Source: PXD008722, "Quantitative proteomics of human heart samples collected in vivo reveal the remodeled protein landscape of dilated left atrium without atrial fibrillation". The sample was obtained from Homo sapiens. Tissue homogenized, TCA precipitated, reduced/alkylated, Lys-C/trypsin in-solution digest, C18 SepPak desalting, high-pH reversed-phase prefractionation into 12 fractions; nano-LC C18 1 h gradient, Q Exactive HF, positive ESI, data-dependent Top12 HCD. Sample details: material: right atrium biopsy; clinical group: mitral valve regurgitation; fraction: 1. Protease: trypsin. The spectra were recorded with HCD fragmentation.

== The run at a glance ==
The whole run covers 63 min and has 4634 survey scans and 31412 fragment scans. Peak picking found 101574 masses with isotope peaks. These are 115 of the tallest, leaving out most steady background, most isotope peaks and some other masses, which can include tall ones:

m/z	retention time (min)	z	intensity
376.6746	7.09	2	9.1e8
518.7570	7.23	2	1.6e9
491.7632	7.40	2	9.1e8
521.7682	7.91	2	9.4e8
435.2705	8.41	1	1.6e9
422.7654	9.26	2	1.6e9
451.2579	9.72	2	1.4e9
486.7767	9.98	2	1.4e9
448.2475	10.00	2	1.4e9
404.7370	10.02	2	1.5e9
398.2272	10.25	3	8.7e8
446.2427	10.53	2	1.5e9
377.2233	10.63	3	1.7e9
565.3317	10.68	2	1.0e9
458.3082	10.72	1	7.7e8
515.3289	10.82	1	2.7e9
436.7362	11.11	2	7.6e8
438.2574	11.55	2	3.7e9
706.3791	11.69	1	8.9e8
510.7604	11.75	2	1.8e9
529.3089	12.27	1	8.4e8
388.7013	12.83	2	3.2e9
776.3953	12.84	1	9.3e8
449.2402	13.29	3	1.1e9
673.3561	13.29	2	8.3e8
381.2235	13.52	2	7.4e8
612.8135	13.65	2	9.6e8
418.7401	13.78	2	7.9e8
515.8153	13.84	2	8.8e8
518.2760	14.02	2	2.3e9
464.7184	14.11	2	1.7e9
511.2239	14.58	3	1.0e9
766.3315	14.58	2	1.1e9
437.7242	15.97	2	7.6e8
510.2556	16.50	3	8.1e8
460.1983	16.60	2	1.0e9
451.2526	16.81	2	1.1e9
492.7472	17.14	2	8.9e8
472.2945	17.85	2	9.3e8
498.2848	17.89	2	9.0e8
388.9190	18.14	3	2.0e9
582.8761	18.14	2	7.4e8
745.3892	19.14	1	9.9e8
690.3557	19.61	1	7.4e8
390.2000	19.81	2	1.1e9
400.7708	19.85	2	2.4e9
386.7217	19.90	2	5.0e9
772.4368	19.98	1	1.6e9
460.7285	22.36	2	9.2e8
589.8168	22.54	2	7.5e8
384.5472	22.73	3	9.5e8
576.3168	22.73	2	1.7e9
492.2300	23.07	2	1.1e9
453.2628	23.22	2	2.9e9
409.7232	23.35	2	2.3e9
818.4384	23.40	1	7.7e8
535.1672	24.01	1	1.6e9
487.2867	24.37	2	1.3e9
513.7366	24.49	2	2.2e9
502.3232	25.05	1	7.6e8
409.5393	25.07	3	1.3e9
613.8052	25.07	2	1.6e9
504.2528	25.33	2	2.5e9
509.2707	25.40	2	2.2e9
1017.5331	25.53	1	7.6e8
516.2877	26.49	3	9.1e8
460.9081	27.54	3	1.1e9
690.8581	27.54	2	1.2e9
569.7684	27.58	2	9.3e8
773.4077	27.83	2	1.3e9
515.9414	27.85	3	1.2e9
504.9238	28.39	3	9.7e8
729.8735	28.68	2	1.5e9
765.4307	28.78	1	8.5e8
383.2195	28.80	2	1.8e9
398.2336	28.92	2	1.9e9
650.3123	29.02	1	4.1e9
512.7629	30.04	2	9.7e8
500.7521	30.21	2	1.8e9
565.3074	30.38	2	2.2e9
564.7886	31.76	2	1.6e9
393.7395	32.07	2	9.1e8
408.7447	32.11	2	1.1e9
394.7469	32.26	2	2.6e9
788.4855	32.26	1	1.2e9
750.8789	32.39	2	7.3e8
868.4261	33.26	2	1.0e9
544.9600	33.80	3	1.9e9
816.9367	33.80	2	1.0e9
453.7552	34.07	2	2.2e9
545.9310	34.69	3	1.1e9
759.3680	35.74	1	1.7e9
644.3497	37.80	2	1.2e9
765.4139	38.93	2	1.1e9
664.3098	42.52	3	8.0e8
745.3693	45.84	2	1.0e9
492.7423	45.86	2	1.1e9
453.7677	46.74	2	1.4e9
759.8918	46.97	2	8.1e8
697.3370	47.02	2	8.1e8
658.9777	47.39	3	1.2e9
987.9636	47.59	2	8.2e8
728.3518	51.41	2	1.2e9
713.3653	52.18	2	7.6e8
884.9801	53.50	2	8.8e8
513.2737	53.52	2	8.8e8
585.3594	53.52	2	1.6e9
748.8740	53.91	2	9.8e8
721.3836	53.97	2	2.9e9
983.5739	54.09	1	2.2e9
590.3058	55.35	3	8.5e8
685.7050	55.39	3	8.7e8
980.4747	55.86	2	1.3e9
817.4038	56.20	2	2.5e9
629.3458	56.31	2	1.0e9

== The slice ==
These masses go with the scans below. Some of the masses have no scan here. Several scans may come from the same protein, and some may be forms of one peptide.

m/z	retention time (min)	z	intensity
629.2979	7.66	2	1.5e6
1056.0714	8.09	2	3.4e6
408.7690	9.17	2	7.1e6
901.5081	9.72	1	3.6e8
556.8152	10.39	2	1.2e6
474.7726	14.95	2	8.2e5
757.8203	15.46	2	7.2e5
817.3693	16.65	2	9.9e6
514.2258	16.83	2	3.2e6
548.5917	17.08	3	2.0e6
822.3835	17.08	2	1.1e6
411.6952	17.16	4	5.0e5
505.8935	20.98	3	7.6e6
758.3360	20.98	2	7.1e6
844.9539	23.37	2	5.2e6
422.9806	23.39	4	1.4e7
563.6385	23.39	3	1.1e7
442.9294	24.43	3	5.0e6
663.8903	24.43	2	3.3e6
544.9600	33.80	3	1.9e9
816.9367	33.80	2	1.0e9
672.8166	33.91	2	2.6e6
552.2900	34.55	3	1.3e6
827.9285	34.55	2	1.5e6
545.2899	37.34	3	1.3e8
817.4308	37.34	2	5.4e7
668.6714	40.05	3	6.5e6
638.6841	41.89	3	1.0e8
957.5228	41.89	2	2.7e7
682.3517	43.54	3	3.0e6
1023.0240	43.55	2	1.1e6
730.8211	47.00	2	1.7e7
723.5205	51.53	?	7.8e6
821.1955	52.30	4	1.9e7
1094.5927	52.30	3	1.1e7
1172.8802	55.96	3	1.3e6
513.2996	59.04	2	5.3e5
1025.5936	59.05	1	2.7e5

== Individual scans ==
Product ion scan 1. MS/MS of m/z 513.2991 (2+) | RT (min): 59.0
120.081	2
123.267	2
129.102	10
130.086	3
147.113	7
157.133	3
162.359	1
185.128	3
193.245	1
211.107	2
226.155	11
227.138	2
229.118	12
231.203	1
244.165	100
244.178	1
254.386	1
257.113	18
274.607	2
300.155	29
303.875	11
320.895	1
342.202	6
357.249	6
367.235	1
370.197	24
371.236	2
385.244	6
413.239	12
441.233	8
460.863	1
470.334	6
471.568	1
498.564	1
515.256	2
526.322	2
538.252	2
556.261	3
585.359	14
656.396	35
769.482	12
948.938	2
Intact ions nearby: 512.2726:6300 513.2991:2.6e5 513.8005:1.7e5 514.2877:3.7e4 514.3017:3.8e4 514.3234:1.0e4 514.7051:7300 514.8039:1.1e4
Marked peaks: 129.102 y1-H2O; 130.086 y1-NH3; 147.113 y1; 157.133 int(LA-CO); 185.128 int(LA); 226.155 y2-H2O; 227.138 y2-NH3; 229.118 a2; 244.165 y2; 257.113 b2; 300.155 int(LAD); 342.202 a3; 357.249 y3; 370.197 b3; 385.244 y7++; 413.239 a4; 441.233 b4; 470.334 y4; 538.252 b5-H2O; 556.261 b5; 585.359 y5; 656.396 y6; 769.482 y7
Shortlist:
1. [+27.9949]-DILADLIPK (confidence 85%)

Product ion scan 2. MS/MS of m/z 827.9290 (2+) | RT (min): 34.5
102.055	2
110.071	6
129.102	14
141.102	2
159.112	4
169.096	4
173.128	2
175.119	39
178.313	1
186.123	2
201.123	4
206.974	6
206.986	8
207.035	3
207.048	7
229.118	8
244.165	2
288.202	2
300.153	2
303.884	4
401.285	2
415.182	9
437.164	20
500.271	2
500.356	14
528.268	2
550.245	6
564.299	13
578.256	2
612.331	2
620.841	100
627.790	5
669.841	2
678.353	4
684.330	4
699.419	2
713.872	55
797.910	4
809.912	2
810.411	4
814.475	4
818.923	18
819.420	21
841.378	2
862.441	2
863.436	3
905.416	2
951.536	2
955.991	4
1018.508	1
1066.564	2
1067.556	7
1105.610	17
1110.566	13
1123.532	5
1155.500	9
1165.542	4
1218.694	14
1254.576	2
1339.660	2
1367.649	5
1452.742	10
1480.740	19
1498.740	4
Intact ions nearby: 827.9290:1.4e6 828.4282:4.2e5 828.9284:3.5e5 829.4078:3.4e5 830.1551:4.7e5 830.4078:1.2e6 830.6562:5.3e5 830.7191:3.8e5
Marked peaks: 102.055 immonium E; 110.071 immonium H; 175.119 y1; 201.123 a2; 229.118 b2; 288.202 y2; 300.153 b3; 401.285 y3; 437.164 b4; 500.356 y4; 550.245 b5; 578.256 b11++; 627.790 b12++; 669.841 y12-NH3++; 678.353 y12++; 684.330 b13++; 713.872 y13++; 814.475 y7; 818.923 precursor-H2O++; 819.420 precursor-NH3++; 841.378 b8; 951.536 y8; 1105.610 y10; 1155.500 b11; 1218.694 y11; 1254.576 b12; 1339.660 a13; 1367.649 b13; 1452.742 a14; 1480.740 b14
Shortlist:
1. VEADIPGHGQEVLIR with a sodium ion in place of a proton (+21.982 Da); the site is not settled (confidence 90%)

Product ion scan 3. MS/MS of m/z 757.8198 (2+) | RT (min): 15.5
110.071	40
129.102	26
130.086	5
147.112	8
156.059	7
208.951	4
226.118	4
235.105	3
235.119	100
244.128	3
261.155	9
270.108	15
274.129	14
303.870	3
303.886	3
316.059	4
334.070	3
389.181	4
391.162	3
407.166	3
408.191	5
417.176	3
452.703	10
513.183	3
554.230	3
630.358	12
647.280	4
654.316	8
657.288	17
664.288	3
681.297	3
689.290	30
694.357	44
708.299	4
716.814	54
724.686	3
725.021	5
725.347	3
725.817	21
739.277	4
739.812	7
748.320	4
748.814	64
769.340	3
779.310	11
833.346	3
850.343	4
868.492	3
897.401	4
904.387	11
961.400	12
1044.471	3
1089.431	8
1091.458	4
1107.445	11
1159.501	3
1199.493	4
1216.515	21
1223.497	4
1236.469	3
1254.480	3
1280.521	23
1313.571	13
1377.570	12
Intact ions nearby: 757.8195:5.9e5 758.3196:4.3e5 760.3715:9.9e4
Marked peaks: 110.071 immonium H; 129.102 y1-H2O; 130.086 y1-NH3; 147.112 y1; 235.119 b2; 244.128 y2-NH3; 261.155 y2; 270.108 int(PGD); 274.129 b3-H2O; 391.162 y3-NH3; 407.166 b4; 408.191 y3; 417.176 y8++; 554.230 b5; 647.280 y6; 654.316 y7-CH4SO; 657.288 y14-CH4SO++; 664.288 b7-H2O; 689.290 y14++; 725.817 precursor-CH4SO++; 748.814 precursor-H2O++; 769.340 y8-CH4SO; 779.310 b8-H2O; 833.346 y8; 850.343 b9-H2O; 897.401 y10-CH4SO; 904.387 y9; 961.400 y10; 1044.471 y11-CH4SO; 1089.431 b12-H2O; 1107.445 b12; 1159.501 y12-CH4SO; 1216.515 y13-CH4SO; 1223.497 y12; 1236.469 b13-H2O; 1254.480 b13; 1280.521 y13; 1313.571 y14-CH4SO; 1377.570 y14
Shortlist:
1. HPGDFGADAQ[-17.0265]GAM[+15.9949]NK (confidence 70%)

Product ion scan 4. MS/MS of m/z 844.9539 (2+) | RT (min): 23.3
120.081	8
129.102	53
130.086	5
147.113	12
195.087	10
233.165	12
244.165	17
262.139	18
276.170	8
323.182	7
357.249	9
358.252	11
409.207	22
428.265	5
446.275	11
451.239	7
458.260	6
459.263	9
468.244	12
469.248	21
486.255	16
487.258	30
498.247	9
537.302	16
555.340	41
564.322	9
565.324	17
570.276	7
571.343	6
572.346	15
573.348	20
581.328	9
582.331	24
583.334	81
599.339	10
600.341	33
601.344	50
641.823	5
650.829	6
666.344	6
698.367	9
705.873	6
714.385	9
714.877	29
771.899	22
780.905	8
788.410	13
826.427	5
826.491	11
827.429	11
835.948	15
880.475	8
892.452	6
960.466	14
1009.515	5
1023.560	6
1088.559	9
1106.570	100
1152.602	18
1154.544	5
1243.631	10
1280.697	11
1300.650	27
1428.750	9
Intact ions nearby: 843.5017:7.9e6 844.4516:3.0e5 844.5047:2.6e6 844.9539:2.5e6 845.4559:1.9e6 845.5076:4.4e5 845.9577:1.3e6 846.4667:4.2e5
Marked peaks: 120.081 immonium F; 129.102 y1-H2O; 130.086 y1-NH3; 147.113 y1; 195.087 int(GH); 233.165 a2; 262.139 y2; 276.170 int(FK); 323.182 int(KGH); 409.207 y3; 428.265 b4-H2O; 446.275 b4; 537.302 y4; 555.340 a5; 565.324 b5-H2O; 570.276 int(PETLE); 583.334 b5; 641.823 y11-H2O++; 650.829 y11++; 666.344 y5; 698.367 int(PETLEK); 705.873 b12-NH3++; 714.385 b12++; 714.877 y12++; 771.899 b13++; 788.410 y13++; 835.948 precursor-H2O++; 880.475 y7; 1009.515 y8; 1023.560 b9; 1088.559 y9-H2O; 1106.570 y9; 1152.602 b10; 1243.631 y10; 1280.697 b11; 1300.650 y11; 1428.750 y12
Shortlist:
1. LFKGHPETLEKFDK (confidence 99%)

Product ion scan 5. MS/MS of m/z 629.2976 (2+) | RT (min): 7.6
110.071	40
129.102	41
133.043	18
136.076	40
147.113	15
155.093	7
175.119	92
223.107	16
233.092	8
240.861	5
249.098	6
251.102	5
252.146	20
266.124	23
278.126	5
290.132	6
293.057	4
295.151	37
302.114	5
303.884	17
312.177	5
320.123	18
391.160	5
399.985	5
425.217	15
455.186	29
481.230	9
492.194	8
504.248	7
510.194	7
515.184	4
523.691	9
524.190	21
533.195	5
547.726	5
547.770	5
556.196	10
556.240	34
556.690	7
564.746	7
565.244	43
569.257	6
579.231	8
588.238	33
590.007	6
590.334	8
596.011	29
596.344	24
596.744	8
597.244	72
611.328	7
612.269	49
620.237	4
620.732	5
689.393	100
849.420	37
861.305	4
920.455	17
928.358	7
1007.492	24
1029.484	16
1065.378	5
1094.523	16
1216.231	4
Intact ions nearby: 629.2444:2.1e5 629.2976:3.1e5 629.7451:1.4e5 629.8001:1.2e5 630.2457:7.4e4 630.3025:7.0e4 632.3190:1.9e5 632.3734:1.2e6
Marked peaks: 133.043 immonium C(cam); 136.076 immonium Y; 175.119 y1; 223.107 a2; 233.092 b2-H2O; 251.102 b2; 290.132 int(STT); 320.123 b3-H2O; 391.160 b4-H2O; 425.217 y7++; 504.248 y9++; 547.770 y10++; 689.393 y6; 849.420 y7; 920.455 y8; 1007.492 y9; 1094.523 y10
Shortlist:
1. YSSAC[+57.0215]PSTTKR (confidence 95%)

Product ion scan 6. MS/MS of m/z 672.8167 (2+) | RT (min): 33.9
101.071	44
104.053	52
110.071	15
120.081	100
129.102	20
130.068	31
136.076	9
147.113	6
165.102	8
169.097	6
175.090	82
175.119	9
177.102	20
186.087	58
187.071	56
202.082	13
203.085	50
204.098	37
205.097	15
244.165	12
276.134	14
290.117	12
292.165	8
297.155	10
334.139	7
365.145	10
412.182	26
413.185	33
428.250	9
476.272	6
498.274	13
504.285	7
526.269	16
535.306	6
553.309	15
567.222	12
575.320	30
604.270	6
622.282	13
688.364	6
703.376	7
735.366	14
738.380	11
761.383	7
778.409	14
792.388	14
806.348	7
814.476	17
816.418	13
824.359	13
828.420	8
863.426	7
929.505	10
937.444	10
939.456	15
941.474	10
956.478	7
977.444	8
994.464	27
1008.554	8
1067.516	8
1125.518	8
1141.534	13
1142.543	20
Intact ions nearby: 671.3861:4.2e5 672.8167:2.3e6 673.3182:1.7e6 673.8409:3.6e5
Marked peaks: 101.071 immonium Q; 104.053 immonium M; 120.081 immonium F; 136.076 immonium Y; 175.090 a2; 177.102 int(GF-CO); 186.087 y2-H2O; 187.071 y2-NH3; 202.082 int(SN); 203.085 b2; 204.098 y2; 205.097 int(GF); 276.134 int(FQ); 290.117 b3; 292.165 int(YK); 334.139 y3-NH3; 365.145 int(SNY); 428.250 int(KELG); 567.222 b5; 761.383 y7-NH3; 778.409 y7; 806.348 b7-H2O; 824.359 b7; 937.444 b8; 941.474 y8; 977.444 b9-NH3; 994.464 b9; 1125.518 y10-NH3; 1141.534 b10; 1142.543 y10
Shortlist:
1. MASNYKELGFQG (confidence 99%)

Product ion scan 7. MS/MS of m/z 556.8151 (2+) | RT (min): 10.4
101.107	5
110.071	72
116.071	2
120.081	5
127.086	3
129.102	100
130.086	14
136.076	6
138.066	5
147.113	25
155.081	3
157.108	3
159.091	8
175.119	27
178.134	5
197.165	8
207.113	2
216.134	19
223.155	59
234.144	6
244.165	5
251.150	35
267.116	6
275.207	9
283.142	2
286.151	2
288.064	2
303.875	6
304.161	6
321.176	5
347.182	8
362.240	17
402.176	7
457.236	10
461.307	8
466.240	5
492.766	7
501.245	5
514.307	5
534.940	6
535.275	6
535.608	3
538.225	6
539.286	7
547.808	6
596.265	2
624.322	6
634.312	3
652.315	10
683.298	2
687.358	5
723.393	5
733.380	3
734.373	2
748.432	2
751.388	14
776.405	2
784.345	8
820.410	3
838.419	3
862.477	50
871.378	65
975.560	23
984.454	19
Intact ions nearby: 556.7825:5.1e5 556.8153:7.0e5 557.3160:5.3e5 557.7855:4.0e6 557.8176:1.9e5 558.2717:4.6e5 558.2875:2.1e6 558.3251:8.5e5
Marked peaks: 101.107 immonium K; 110.071 immonium H; 129.102 y1-H2O; 130.086 y1-NH3; 147.113 y1; 159.091 immonium W; 216.134 int(SK); 223.155 a2; 251.150 b2; 275.207 y2; 347.182 b3-H2O; 362.240 y3; 402.176 int(NTW); 461.307 y4; 466.240 b4; 501.245 int(NTWV); 547.808 precursor-H2O++; 624.322 a5; 634.312 b5-H2O; 652.315 b5; 723.393 a6; 733.380 b6-H2O; 748.432 y6; 751.388 b6; 820.410 b7-H2O; 838.419 b7; 862.477 y7; 975.560 y8
Shortlist:
1. HINTWVSKK (confidence 99%)

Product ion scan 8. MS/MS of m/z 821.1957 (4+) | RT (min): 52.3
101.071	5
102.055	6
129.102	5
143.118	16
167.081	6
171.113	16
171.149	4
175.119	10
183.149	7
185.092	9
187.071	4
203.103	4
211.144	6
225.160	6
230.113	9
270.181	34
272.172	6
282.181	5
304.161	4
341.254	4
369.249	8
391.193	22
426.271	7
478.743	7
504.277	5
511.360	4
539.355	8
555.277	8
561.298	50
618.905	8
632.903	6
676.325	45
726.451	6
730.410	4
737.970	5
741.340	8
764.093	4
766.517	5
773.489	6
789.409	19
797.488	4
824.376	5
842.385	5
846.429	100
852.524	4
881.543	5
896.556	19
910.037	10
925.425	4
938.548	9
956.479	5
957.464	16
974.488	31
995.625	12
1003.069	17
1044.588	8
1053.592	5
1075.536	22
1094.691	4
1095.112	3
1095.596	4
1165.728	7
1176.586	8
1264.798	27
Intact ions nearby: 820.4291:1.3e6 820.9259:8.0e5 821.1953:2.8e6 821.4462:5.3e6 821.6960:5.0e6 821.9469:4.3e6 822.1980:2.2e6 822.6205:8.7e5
Marked peaks: 101.071 immonium Q; 102.055 immonium E; 143.118 a2; 171.113 b2; 175.119 y1; 183.149 int(PL-CO); 185.092 int(TT-H2O); 187.071 int(GE); 203.103 int(TT); 211.144 int(PL); 230.113 int(TQ); 270.181 b3; 282.181 int(PLA); 304.161 y2; 341.254 a4; 369.249 b4; 391.193 y3; 426.271 b5; 478.743 y9-H2O++; 504.277 y4; 511.360 a6; 539.355 b6; 555.277 int(PLAGTD); 561.298 y5; 632.903 b13++; 676.325 y6; 737.970 b15++; 766.517 b8; 773.489 b16++; 789.409 y7; 846.429 y8; 852.524 b18++; 881.543 b9; 910.037 b19++; 938.548 b20++; 956.479 y9-H2O; 957.464 y9-NH3; 974.488 y9; 1003.069 b21++; 1044.588 b22-H2O++; 1053.592 b22++; 1075.536 y10; 1095.112 b23-H2O++; 1095.596 b23-NH3++; 1165.728 b12; 1176.586 y11; 1264.798 b13
Shortlist:
1. GIVVGIKVDKGVVPLAGTDGETTTQGLDGLSER (confidence 99%)

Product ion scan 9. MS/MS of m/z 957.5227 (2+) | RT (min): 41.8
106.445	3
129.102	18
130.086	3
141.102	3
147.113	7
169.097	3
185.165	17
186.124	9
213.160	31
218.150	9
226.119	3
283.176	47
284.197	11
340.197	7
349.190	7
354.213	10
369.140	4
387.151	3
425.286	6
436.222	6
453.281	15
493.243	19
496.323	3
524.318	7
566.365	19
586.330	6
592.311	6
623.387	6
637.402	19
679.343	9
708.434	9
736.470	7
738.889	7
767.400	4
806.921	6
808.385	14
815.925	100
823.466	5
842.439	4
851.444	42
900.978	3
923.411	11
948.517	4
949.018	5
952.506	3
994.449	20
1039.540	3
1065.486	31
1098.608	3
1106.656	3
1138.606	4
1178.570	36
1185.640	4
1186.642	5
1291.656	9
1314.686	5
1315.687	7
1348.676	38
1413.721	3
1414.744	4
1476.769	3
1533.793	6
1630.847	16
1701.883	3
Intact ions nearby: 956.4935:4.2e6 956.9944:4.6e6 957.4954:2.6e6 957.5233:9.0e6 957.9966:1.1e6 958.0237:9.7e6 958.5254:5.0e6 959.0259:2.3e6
Marked peaks: 129.102 y1-H2O; 130.086 y1-NH3; 141.102 int(AP-CO); 147.113 y1; 169.097 int(AP); 185.165 a2; 186.124 int(GK); 213.160 b2; 218.150 y2; 226.119 int(APG); 283.176 int(PGK); 284.197 b3; 340.197 int(PGKG); 349.190 y3; 354.213 int(APGK); 387.151 int(AADE); 436.222 y4; 453.281 int(PGKGI); 493.243 y5; 496.323 b11++; 566.365 b6; 592.311 y6; 623.387 b7; 679.343 y7; 736.470 b8; 738.889 y15++; 767.400 y16++; 806.921 y17-H2O++; 808.385 y8; 815.925 y17++; 842.439 y18-H2O++; 851.444 y18++; 900.978 y19++; 923.411 y9; 948.517 precursor-H2O++; 949.018 precursor-H2O++ M+1; 994.449 y10; 1065.486 y11; 1106.656 b12; 1178.570 y12; 1291.656 y13; 1348.676 y14; 1476.769 y15; 1533.793 y16; 1630.847 y17; 1701.883 y18
Shortlist:
1. IVAPGKGILAADESVGSMAK (confidence 99%)

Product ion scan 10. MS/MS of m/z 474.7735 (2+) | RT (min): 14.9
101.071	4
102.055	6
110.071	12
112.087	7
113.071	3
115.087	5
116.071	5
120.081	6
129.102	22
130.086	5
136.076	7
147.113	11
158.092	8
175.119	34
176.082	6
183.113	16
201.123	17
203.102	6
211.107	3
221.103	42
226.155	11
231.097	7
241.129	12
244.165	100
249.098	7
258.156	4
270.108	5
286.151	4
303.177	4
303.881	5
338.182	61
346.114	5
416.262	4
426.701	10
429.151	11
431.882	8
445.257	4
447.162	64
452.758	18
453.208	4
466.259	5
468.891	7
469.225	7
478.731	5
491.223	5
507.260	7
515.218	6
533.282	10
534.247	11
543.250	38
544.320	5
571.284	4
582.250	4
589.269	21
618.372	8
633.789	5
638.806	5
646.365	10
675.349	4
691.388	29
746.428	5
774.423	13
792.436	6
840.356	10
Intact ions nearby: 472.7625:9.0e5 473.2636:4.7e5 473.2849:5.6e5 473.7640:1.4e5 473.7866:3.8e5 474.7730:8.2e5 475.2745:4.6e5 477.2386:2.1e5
Marked peaks: 101.071 immonium Q; 112.087 immonium R-NH3; 120.081 immonium F; 158.092 y1-NH3; 175.119 y1; 241.129 b2-NH3; 258.156 b2; 286.151 y2-NH3; 303.177 y2; 416.262 y3; 466.259 precursor-NH3++; 533.282 b4; 544.320 y4; 618.372 a5; 646.365 b5; 691.388 y5; 746.428 a6; 774.423 b6
Shortlist:
1. TRFQIQR (confidence 99%)

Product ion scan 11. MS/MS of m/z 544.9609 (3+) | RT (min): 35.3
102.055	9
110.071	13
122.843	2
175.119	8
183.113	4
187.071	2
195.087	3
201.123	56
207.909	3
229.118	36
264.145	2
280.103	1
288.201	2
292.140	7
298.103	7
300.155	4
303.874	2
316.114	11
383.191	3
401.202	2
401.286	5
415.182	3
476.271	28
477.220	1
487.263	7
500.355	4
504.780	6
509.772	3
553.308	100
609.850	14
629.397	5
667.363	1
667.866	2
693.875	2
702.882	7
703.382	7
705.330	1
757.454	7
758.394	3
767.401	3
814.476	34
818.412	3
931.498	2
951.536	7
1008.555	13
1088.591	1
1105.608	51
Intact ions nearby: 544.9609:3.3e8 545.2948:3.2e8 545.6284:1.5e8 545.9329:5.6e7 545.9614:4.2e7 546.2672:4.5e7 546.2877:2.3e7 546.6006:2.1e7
Compared with scan 2, the neutral mass is about 21.98 Da lighter. Recurring here: that scan's b3, y1, y2, y3, y4, y7, y8 and y10. Moved by the same mass, divided by the ion's charge: that scan's b4 to 415.182, y12++ to 667.363, y13++ to 702.882.
Marked peaks: 102.055 immonium E; 110.071 immonium H; 175.119 y1; 187.071 int(AD); 195.087 int(GH); 201.123 a2; 229.118 b2; 288.201 y2; 292.140 int(PGH); 298.103 int(EAD-H2O); 300.155 b3; 316.114 int(EAD); 383.191 int(DIPG); 401.202 b8-H2O++; 401.286 y3; 415.182 b4; 476.271 y8++; 477.220 int(PGHGQ); 500.355 y4; 504.780 y9++; 553.308 y10++; 609.850 y11++; 629.397 y5; 667.363 y12++; 693.875 y13-H2O++; 702.882 y13++; 703.382 y13++ M+1; 757.454 y6; 758.394 y14-H2O++; 767.401 y14++; 814.476 y7; 951.536 y8; 1008.555 y9; 1088.591 y10-NH3; 1105.608 y10
Shortlist:
1. VEADIPGHGQEVLIR (confidence 99%)

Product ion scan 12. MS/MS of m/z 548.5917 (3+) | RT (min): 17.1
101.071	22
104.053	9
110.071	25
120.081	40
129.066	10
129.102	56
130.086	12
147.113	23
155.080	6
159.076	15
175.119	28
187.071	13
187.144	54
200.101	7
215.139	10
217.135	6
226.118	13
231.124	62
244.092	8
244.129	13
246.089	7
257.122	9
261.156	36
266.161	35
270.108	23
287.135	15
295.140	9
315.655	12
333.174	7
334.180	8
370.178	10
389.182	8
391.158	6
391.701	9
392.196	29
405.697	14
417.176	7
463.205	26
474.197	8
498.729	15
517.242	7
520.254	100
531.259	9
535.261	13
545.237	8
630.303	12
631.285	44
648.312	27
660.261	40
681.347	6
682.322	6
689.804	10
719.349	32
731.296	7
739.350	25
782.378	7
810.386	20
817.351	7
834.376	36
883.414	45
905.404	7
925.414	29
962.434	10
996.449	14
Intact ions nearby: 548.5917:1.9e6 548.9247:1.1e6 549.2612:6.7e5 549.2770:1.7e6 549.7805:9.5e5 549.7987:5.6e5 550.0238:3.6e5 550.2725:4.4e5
Marked peaks: 101.071 immonium Q; 104.053 immonium M; 110.071 immonium H; 120.081 immonium F; 129.066 int(GA); 129.102 y1-H2O; 130.086 y1-NH3; 147.113 y1; 155.080 int(PG); 159.076 int(AD-CO); 187.071 int(AD); 200.101 int(AQ); 244.092 int(GAD); 244.129 y2-NH3; 246.089 int(MN); 257.122 int(AQG); 261.156 y2; 266.161 b2; 270.108 int(PGD); 370.178 b7++; 391.158 int(DFGA); 392.196 y3; 405.697 b8++; 417.176 int(PGDF); 474.197 int(PGDFG); 498.729 b10++; 520.254 y5; 535.261 b5; 545.237 int(PGDFGA); 631.285 y6-NH3; 648.312 y6; 689.804 y14++; 719.349 y7; 739.350 b7; 810.386 b8; 817.351 y8-NH3; 834.376 y8; 925.414 b9; 962.434 y10; 996.449 b10
Shortlist:
1. KHPGDFGADAQGAMNK (confidence 99%)

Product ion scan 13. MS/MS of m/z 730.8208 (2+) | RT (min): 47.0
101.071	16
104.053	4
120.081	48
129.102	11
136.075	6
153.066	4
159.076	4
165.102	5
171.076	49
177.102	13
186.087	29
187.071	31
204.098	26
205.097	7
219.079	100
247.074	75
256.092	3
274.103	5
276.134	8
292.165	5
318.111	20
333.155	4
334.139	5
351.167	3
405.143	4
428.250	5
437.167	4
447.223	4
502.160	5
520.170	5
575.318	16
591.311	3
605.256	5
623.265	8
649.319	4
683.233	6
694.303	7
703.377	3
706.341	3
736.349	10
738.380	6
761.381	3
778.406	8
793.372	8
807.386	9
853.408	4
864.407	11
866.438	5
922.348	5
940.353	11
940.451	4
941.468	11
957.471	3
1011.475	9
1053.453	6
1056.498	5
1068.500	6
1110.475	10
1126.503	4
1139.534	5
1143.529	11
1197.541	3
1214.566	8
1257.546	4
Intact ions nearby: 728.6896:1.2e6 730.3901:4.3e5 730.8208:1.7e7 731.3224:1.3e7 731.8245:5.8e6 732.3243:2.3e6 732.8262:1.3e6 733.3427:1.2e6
Compared with scan 6, this peptide measures about 116.01 Da heavier. Shared peaks include that scan's y2, y7 and y8. Shifted by that mass: that scan's b5 to 683.233 (b6 here), b8 to 1053.453 (b9 here), b9 to 1110.475 (b10 here), b10 to 1257.546 (b11 here).
Marked peaks: 101.071 immonium Q; 104.053 immonium M; 120.081 immonium F; 136.075 immonium Y; 159.076 int(AS); 177.102 int(GF-CO); 186.087 y2-H2O; 187.071 y2-NH3; 204.098 y2; 205.097 int(GF); 219.079 a2; 247.074 b2; 256.092 int(ASN[+0.9840]-H2O); 274.103 int(ASN[+0.9840]); 276.134 int(FQ); 292.165 int(YK); 318.111 b3; 333.155 y3-H2O; 334.139 y3-NH3; 351.167 y3; 405.143 b4; 428.250 int(KELG); 437.167 int(ASN[+0.9840]Y); 447.223 int(ELGF); 502.160 b5-H2O; 520.170 b5; 683.233 b6; 761.381 y7-NH3; 778.406 y7; 941.468 y8; 1053.453 b9; 1056.498 y9; 1110.475 b10; 1126.503 y10-NH3; 1143.529 y10; 1197.541 y11-NH3; 1214.566 y11; 1257.546 b11
Shortlist:
1. DMASN[+0.9840]YKELGFQG (confidence 99%)

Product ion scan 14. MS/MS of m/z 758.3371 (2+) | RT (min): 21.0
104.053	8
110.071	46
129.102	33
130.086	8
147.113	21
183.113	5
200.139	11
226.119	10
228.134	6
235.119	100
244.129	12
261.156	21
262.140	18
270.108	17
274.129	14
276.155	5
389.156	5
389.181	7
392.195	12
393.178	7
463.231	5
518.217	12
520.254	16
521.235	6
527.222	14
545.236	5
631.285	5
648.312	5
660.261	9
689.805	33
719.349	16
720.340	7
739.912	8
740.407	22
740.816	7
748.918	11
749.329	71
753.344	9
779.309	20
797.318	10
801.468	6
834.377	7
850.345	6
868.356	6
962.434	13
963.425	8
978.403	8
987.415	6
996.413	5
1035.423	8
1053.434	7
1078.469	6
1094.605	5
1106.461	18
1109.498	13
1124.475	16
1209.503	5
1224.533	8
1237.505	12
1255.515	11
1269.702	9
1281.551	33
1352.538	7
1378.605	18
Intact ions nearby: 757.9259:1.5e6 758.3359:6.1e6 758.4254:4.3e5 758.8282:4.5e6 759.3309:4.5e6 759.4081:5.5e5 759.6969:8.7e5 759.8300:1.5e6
Against scan 12, the neutral mass is about 128.09 Da lighter. The peaks in common include scan 12's y2, y3, y5, y6, y7, y8, y10 and y14++. Shifted by that mass: scan 12's b9 to 797.318 (b8 here), b10 to 868.356 (b9 here).
Marked peaks: 104.053 immonium M; 110.071 immonium H; 129.102 y1-H2O; 130.086 y1-NH3; 147.113 y1; 235.119 b2; 244.129 y2-NH3; 261.156 y2; 270.108 int(PGD); 274.129 b3-H2O; 389.156 b4-H2O; 392.195 y3; 463.231 y4; 518.217 b11-H2O++; 520.254 y5; 527.222 b11++; 545.236 int(PGDFGA); 631.285 y6-NH3; 648.312 y6; 689.805 y14++; 719.349 y7; 749.329 precursor-H2O++; 779.309 b8-H2O; 797.318 b8; 834.377 y8; 850.345 b9-H2O; 868.356 b9; 962.434 y10; 978.403 b10-H2O; 996.413 b10; 1035.423 b11-H2O; 1053.434 b11; 1106.461 b12-H2O; 1109.498 y11; 1124.475 b12; 1224.533 y12; 1237.505 b13-H2O; 1255.515 b13; 1281.551 y13; 1352.538 b14-NH3; 1378.605 y14
Shortlist:
1. HPGDFGADAQGAMNK (confidence 99%)

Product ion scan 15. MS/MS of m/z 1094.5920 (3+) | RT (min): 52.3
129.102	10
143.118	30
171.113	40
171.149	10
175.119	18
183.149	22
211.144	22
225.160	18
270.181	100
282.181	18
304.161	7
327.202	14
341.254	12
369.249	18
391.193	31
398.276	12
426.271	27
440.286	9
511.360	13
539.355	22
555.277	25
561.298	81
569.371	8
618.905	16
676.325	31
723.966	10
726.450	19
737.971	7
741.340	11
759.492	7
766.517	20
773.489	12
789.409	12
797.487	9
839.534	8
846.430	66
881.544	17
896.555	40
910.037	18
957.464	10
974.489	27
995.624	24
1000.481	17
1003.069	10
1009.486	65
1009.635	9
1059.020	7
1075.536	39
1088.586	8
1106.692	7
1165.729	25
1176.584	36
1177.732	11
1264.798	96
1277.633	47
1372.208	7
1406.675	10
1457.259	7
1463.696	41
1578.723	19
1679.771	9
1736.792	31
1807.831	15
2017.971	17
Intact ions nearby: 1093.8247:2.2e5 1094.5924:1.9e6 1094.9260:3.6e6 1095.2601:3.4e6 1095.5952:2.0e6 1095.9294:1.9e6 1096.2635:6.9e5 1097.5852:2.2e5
Same neutral mass as scan 8, in a different charge state and at about the same time. Shared peaks include scan 8's y3, y5, y6, y7, y8, y9, y10 and y11.
Marked peaks: 143.118 a2; 171.113 b2; 175.119 y1; 183.149 int(PL-CO); 211.144 int(PL); 270.181 b3; 282.181 int(PLA); 304.161 y2; 341.254 a4; 369.249 b4; 391.193 y3; 398.276 a5; 426.271 b5; 511.360 a6; 539.355 b6; 555.277 int(PLAGTD); 561.298 y5; 676.325 y6; 737.971 b15++; 766.517 b8; 773.489 b16++; 789.409 y7; 846.430 y8; 881.544 b9; 910.037 b19++; 957.464 y9-NH3; 974.489 y9; 1000.481 y20-H2O++; 1003.069 b21++; 1009.486 y20++; 1009.635 b10; 1059.020 y21++; 1075.536 y10; 1088.586 precursor-H2O+++; 1165.729 b12; 1176.584 y11; 1264.798 b13; 1277.633 y12; 1372.208 y27++; 1406.675 y13; 1457.259 y29++; 1463.696 y14; 1578.723 y15; 1679.771 y16; 1736.792 y17; 1807.831 y18; 2017.971 y20
Shortlist:
1. GIVVGIKVDKGVVPLAGTDGETTTQGLDGLSER (confidence 99%)

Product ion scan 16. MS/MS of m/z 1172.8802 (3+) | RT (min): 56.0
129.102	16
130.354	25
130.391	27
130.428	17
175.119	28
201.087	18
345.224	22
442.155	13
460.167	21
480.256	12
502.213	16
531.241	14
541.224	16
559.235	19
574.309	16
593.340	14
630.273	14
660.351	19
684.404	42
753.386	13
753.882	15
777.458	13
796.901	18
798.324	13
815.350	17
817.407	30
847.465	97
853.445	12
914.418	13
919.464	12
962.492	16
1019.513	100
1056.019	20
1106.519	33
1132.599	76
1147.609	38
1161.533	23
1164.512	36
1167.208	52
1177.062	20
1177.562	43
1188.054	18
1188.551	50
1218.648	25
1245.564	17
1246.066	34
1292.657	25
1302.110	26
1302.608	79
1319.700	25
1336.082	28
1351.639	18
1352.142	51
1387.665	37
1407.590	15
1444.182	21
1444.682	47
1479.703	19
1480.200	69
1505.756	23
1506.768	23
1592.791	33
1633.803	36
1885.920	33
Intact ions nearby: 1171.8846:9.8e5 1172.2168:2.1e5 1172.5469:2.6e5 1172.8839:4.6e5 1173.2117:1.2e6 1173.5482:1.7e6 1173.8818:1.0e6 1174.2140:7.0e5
Marked peaks: 175.119 y1; 201.087 b2; 345.224 y3; 442.155 b5-H2O; 460.167 b5; 531.241 a6; 541.224 b6-H2O; 559.235 b6; 574.309 y10++; 630.273 b7; 660.351 y12++; 684.404 y6; 753.386 y14++; 753.882 y14++ M+1; 796.901 y15++; 798.324 b9-NH3; 815.350 b9; 847.465 y7; 853.445 y16++; 914.418 b10; 962.492 y8; 1019.513 y9; 1147.609 y10; 1164.512 b12; 1167.208 precursor-NH3+++; 1177.062 y22++; 1177.562 y22++ M+1; 1218.648 y11; 1245.564 y23++; 1246.066 y23++ M+1; 1302.110 y24++; 1302.608 y24++ M+1; 1319.700 y12; 1351.639 y25++; 1352.142 y25++ M+1; 1407.590 b15; 1444.182 y27++; 1444.682 y27++ M+1; 1479.703 y28++; 1505.756 y14; 1506.768 y14 M+1; 1592.791 y15
Shortlist:
1. AEGSDVANAVLDGADC[+57.0215]IMLSGETAKGDYPLEAVR with a sodium ion in place of a proton (+21.982 Da); the site is not settled (confidence 90%)

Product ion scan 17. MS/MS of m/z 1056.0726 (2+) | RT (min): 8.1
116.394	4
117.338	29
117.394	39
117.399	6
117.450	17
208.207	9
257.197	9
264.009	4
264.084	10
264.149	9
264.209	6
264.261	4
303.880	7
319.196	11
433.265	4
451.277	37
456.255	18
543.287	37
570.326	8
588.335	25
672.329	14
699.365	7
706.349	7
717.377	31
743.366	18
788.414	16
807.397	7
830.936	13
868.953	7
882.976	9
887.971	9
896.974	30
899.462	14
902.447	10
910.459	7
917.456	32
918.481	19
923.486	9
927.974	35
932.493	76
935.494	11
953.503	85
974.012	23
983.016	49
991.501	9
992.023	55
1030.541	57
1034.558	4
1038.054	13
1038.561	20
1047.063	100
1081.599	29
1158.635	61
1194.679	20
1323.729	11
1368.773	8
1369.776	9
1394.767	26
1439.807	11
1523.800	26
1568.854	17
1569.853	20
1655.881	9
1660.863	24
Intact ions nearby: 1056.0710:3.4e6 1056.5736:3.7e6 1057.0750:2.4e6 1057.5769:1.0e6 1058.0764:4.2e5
Marked peaks: 257.197 b2; 319.196 y3; 433.265 b4-H2O; 451.277 b4; 456.255 y4; 543.287 y5; 570.326 b5-H2O; 588.335 b5; 672.329 y6; 699.365 b6-H2O; 717.377 b6; 743.366 y7; 788.414 b7; 830.936 y15++; 887.971 b16-H2O++; 896.974 b16++; 899.462 y16++; 917.456 b8; 923.486 b17-H2O++; 927.974 y17++; 932.493 b17++; 935.494 y9-H2O; 953.503 y9; 974.012 b18-H2O++; 983.016 b18++; 992.023 y18++; 1030.541 b9; 1047.063 precursor-H2O++; 1081.599 y10; 1158.635 b10; 1194.679 y11; 1323.729 y12; 1368.773 b12; 1369.776 b12 M+1; 1394.767 y13; 1439.807 b13; 1523.800 y14; 1568.854 b14; 1569.853 b14 M+1; 1655.881 b15; 1660.863 y15
Shortlist:
1. KKGHHEAEIKPLAQ[+0.9840]SHATK (confidence 50%)
2. KKGHHEAELKPLAQ[+0.9840]SHATK (confidence 45%)

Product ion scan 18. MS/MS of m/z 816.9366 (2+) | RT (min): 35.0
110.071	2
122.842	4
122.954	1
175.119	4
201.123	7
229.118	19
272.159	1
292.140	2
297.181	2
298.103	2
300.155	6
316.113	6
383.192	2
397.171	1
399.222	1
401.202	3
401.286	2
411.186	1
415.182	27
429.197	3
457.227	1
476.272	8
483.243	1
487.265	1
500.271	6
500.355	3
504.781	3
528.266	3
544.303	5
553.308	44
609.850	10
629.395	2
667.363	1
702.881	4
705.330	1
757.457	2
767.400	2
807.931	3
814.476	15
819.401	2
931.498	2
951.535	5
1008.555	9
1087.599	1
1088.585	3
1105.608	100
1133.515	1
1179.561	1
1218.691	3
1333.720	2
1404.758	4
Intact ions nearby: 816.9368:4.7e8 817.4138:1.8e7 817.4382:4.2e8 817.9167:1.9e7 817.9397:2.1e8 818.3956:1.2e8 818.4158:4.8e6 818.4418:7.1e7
The same neutral mass as scan 11, at another charge and at about the same time. Shared peaks include scan 11's y9, y9++, y10, y10++, y11++, y12++, y13++ and y14++.
Marked peaks: 110.071 immonium H; 175.119 y1; 201.123 a2; 229.118 b2; 272.159 a3; 292.140 int(PGH); 298.103 int(EAD-H2O); 300.155 b3; 316.113 int(EAD); 383.192 int(DIPG); 397.171 b4-H2O; 401.286 y3; 415.182 b4; 429.197 int(EADI); 476.272 y8++; 500.271 a5; 500.355 y4; 504.781 y9++; 528.266 b5; 544.303 y10-H2O++; 553.308 y10++; 609.850 y11++; 629.395 y5; 667.363 y12++; 702.881 y13++; 757.457 y6; 767.400 y14++; 807.931 precursor-H2O++; 814.476 y7; 819.401 b8; 951.535 y8; 1008.555 y9; 1087.599 y10-H2O; 1088.585 y10-NH3; 1105.608 y10; 1133.515 b11; 1218.691 y11; 1333.720 y12; 1404.758 y13
Shortlist:
1. VEADIPGHGQEVLIR (confidence 99%)

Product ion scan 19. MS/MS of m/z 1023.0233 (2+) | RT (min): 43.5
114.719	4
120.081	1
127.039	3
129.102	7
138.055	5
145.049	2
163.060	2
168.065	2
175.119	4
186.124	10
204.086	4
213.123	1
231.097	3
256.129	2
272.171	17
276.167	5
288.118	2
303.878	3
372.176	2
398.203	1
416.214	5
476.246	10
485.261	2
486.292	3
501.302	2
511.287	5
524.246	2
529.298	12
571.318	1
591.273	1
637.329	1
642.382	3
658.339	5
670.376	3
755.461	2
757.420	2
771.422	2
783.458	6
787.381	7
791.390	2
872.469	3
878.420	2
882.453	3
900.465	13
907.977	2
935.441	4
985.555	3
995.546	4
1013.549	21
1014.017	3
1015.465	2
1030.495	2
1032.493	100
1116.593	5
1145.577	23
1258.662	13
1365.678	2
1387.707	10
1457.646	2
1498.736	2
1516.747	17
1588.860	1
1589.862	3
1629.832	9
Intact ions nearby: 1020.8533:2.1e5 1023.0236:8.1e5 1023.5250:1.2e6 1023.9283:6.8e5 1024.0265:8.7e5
Marked peaks: 175.119 y1; 186.124 int(GK); 231.097 b2; 276.167 y2; 288.118 b3; 372.176 int(IEE); 398.203 b4-H2O; 416.214 b4; 476.246 y4; 485.261 int(IEEL); 501.302 a5; 511.287 b5-H2O; 529.298 b5; 591.273 y5; 658.339 b6; 787.381 b7; 791.390 y7; 872.469 a8; 878.420 y8; 882.453 b8-H2O; 900.465 b8; 907.977 y17++; 935.441 y9; 985.555 a9; 995.546 b9-H2O; 1013.549 b9; 1014.017 precursor-H2O++; 1015.465 y10-NH3; 1032.493 y10; 1145.577 y11; 1258.662 y12; 1387.707 y13; 1498.736 y14-H2O; 1516.747 y14; 1629.832 y15
Shortlist:
1. TEGKIEELLPGSSIDAETR (confidence 99%)

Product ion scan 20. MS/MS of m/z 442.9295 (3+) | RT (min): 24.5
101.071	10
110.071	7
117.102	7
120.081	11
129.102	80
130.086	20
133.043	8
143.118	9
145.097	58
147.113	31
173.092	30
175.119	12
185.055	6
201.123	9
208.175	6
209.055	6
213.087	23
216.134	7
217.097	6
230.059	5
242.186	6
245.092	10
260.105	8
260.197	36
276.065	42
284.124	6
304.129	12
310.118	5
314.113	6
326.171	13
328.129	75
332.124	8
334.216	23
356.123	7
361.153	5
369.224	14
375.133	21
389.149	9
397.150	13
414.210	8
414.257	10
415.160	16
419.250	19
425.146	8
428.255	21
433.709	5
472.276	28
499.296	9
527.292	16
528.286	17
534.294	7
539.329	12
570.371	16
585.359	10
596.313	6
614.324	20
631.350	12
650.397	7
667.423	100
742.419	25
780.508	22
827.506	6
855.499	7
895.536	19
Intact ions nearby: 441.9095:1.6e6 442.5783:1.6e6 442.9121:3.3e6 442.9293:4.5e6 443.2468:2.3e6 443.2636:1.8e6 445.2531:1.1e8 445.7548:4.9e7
Marked peaks: 129.102 y1-H2O; 130.086 y1-NH3; 147.113 y1; 242.186 y2-H2O; 260.197 y2; 326.171 int(LPD); 414.210 b4; 419.250 b8-H2O++; 428.255 b8++; 472.276 y4; 499.296 a5; 527.292 b5; 534.294 b10++; 585.359 y5; 596.313 b6-H2O; 614.324 b6; 742.419 b7; 827.506 a8; 855.499 b8
Shortlist:
1. ERAGLSKLPDLK (confidence 99%)

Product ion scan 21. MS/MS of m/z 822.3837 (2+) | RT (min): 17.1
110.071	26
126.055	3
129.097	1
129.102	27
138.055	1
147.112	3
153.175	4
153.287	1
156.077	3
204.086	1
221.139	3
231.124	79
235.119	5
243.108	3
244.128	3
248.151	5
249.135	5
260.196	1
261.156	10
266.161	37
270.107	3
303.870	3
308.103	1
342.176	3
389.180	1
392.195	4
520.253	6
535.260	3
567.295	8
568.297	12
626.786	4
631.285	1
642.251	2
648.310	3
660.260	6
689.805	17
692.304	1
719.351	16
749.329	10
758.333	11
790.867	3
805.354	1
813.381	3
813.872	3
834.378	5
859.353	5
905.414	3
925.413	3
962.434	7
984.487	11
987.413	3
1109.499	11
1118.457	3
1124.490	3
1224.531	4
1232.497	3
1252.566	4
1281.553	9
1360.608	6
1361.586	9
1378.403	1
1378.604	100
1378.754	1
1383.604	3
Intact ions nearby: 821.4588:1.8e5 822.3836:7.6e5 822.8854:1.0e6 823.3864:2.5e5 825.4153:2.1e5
The same neutral mass as scan 12, at another charge and at about the same time. Shared peaks include scan 12's y2, y3, y5, y6, y7, y8, y10 and y14++.
Marked peaks: 110.071 immonium H; 129.102 y1-H2O; 147.112 y1; 235.119 int(HP); 244.128 y2-NH3; 248.151 b2-H2O; 249.135 b2-NH3; 261.156 y2; 266.161 b2; 270.107 int(PGD); 392.195 y3; 520.253 y5; 535.260 b5; 626.786 b13++; 631.285 y6-NH3; 648.310 y6; 689.805 y14++; 692.304 b14++; 719.351 y7; 749.329 b15++; 758.333 y15++; 813.381 precursor-H2O++; 813.872 precursor-NH3++; 834.378 y8; 905.414 y9; 925.413 b9; 962.434 y10; 1109.499 y11; 1224.531 y12; 1252.566 b13; 1281.553 y13; 1361.586 y14-NH3; 1378.604 y14; 1383.604 b14
Shortlist:
1. KHPGDFGADAQGAMNK (confidence 99%)

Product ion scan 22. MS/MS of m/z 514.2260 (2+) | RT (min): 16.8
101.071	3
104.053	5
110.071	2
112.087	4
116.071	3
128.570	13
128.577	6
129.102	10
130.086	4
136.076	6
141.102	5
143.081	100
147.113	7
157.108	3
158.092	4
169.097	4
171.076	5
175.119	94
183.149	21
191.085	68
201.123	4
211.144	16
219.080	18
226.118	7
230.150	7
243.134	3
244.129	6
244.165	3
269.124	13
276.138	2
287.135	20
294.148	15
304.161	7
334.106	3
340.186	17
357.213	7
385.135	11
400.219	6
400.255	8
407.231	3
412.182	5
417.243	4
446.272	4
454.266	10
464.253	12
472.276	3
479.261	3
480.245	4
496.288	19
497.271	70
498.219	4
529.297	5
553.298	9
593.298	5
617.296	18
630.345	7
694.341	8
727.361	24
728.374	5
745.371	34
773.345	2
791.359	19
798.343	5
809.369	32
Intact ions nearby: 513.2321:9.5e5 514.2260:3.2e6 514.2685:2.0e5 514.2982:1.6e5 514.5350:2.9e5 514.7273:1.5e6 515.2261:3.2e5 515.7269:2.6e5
Marked peaks: 104.053 immonium M; 129.102 y1-H2O; 130.086 y1-NH3; 147.113 y1; 191.085 a2; 219.080 b2; 230.150 y2-CH4SO; 276.138 y2-H2O; 294.148 y2; 334.106 b3; 400.255 y4-CH4SO; 407.231 y3; 464.253 y4; 529.297 y5-CH4SO; 593.298 y5; 630.345 y6-CH4SO; 694.341 y6; 745.371 y7-CH4SO; 791.359 y7-H2O; 809.369 y7
Shortlist:
1. SMS[+27.9949]TEGLM[+15.9949]K (confidence 90%)

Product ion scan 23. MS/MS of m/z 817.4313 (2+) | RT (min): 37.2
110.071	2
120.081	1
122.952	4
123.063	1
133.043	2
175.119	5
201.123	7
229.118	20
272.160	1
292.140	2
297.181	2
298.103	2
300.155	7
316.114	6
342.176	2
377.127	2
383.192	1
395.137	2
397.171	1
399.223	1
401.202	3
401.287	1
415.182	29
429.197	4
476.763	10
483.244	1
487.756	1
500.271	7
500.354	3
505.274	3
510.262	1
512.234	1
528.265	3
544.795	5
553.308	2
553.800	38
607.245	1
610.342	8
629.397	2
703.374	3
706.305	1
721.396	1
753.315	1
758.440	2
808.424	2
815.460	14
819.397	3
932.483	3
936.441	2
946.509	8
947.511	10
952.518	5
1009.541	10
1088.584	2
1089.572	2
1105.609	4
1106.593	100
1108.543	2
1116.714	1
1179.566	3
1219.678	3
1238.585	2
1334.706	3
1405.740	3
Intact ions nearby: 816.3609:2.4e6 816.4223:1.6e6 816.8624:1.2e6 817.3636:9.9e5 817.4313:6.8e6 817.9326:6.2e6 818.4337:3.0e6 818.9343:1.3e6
Against scan 11, the neutral mass is about 0.99 Da heavier. The peaks in common include scan 11's b2, b3, b4, y1, y3, y4 and y5. Moved by the same mass, divided by the ion's charge: that scan's y6 to 758.440, y7 to 815.460, y8 to 952.518, y8++ to 476.763, y9 to 1009.541.
Marked peaks: 110.071 immonium H; 175.119 y1; 201.123 a2; 229.118 b2; 272.160 a3; 292.140 int(PGH); 298.103 int(EAD-H2O); 300.155 b3; 316.114 int(EAD); 383.192 int(DIPG); 397.171 b4-H2O; 401.202 b8-H2O++; 401.287 y3; 415.182 b4; 429.197 int(EADI); 476.763 y8++; 500.271 a5; 500.354 y4; 505.274 y9++; 528.265 b5; 544.795 y10-H2O++; 553.800 y10++; 607.245 int(PGHGQ[+0.9840]E); 610.342 y11++; 629.397 y5; 703.374 y13++; 758.440 y6; 808.424 precursor-H2O++; 815.460 y7; 819.397 b8; 952.518 y8; 1009.541 y9; 1088.584 y10-H2O; 1089.572 y10-NH3; 1106.593 y10; 1219.678 y11; 1334.706 y12; 1405.740 y13
Shortlist:
1. VEADIPGHGQ[+0.9840]EVLIR (confidence 99%)

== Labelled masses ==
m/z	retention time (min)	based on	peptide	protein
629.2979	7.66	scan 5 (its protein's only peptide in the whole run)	YSSAC[+57.0215]PSTTKR	MAP2 (rests on one peptide)
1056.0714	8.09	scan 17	KKGHHEAEIKPLAQ[+0.9840]SHATK (I or L uncertain)	MB
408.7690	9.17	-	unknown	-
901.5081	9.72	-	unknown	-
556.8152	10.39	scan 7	HINTWVSKK	SERPINB9
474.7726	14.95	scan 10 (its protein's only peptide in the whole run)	TRFQIQR	SLC25A21 (rests on one peptide)
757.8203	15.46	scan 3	HPGDFGADAQ[-17.0265]GAM[+15.9949]NK (uncertain)	MB, if the peptide is right
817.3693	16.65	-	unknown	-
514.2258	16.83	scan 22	SMS[+27.9949]TEGLM[+15.9949]K	CS
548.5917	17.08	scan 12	KHPGDFGADAQGAMNK	MB
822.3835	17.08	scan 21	KHPGDFGADAQGAMNK	MB
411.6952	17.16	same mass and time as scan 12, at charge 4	KHPGDFGADAQGAMNK	MB
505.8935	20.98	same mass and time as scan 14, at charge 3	HPGDFGADAQGAMNK	MB
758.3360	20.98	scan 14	HPGDFGADAQGAMNK	MB
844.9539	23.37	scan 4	LFKGHPETLEKFDK	MB
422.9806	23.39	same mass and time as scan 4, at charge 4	LFKGHPETLEKFDK	MB
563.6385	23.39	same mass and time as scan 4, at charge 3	LFKGHPETLEKFDK	MB
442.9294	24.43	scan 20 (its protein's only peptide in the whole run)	ERAGLSKLPDLK	TOMM20 (rests on one peptide)
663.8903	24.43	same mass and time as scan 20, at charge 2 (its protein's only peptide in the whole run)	ERAGLSKLPDLK	TOMM20 (rests on one peptide)
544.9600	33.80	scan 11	VEADIPGHGQEVLIR	MB
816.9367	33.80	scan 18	VEADIPGHGQEVLIR	MB
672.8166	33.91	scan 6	MASNYKELGFQG	MB
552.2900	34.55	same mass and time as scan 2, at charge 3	VEADIPGHGQEVLIR, carrying a sodium ion in place of a proton (+21.982 Da) at an undetermined site	MB
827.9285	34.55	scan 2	VEADIPGHGQEVLIR with a sodium ion in place of a proton (+21.982 Da); the site is not settled	MB
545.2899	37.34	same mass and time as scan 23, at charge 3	VEADIPGHGQ[+0.9840]EVLIR	MB
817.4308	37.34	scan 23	VEADIPGHGQ[+0.9840]EVLIR	MB
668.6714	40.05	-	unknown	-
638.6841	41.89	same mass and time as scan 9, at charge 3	IVAPGKGILAADESVGSMAK	ALDOC
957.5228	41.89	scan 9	IVAPGKGILAADESVGSMAK	ALDOC
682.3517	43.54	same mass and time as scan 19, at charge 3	TEGKIEELLPGSSIDAETR	SERPINB9
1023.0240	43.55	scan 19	TEGKIEELLPGSSIDAETR	SERPINB9
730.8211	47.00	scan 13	DMASN[+0.9840]YKELGFQG	MB
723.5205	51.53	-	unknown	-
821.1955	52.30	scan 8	GIVVGIKVDKGVVPLAGTDGETTTQGLDGLSER	ALDOC
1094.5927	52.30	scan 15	GIVVGIKVDKGVVPLAGTDGETTTQGLDGLSER	ALDOC
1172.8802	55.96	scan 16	AEGSDVANAVLDGADC[+57.0215]IMLSGETAKGDYPLEAVR with a sodium ion in place of a proton (+21.982 Da) (unlocalised)	PKM
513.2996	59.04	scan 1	[+27.9949]-DILADLIPK	CS
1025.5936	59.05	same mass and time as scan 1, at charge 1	[+27.9949]-DILADLIPK	CS

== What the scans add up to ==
- Scans 1 and 22: 2 peptides of Citrate synthase, mitochondrial (CS, O75390). These scans cover residues 35-43 and 451-459 of its 466 residues.
- Scans 2, 4, 6, 11, 12, 13, 14, 17, 18, 21 and 23: 7 peptides of Myoglobin (MB, P02144). These scans cover residues 18-46, 79-97, 119-134 and 142-154 of its 154 residues. Scan 3 may belong here too.
- Scans 7 and 19: 2 peptides of Serpin B9 (SERPINB9, P50453). These scans cover residues 131-158 of its 376 residues.
- Scans 8, 9 and 15: 2 peptides of Fructose-bisphosphate aldolase C (ALDOC, P09972). These scans cover residues 23-42 and 102-134 of its 364 residues.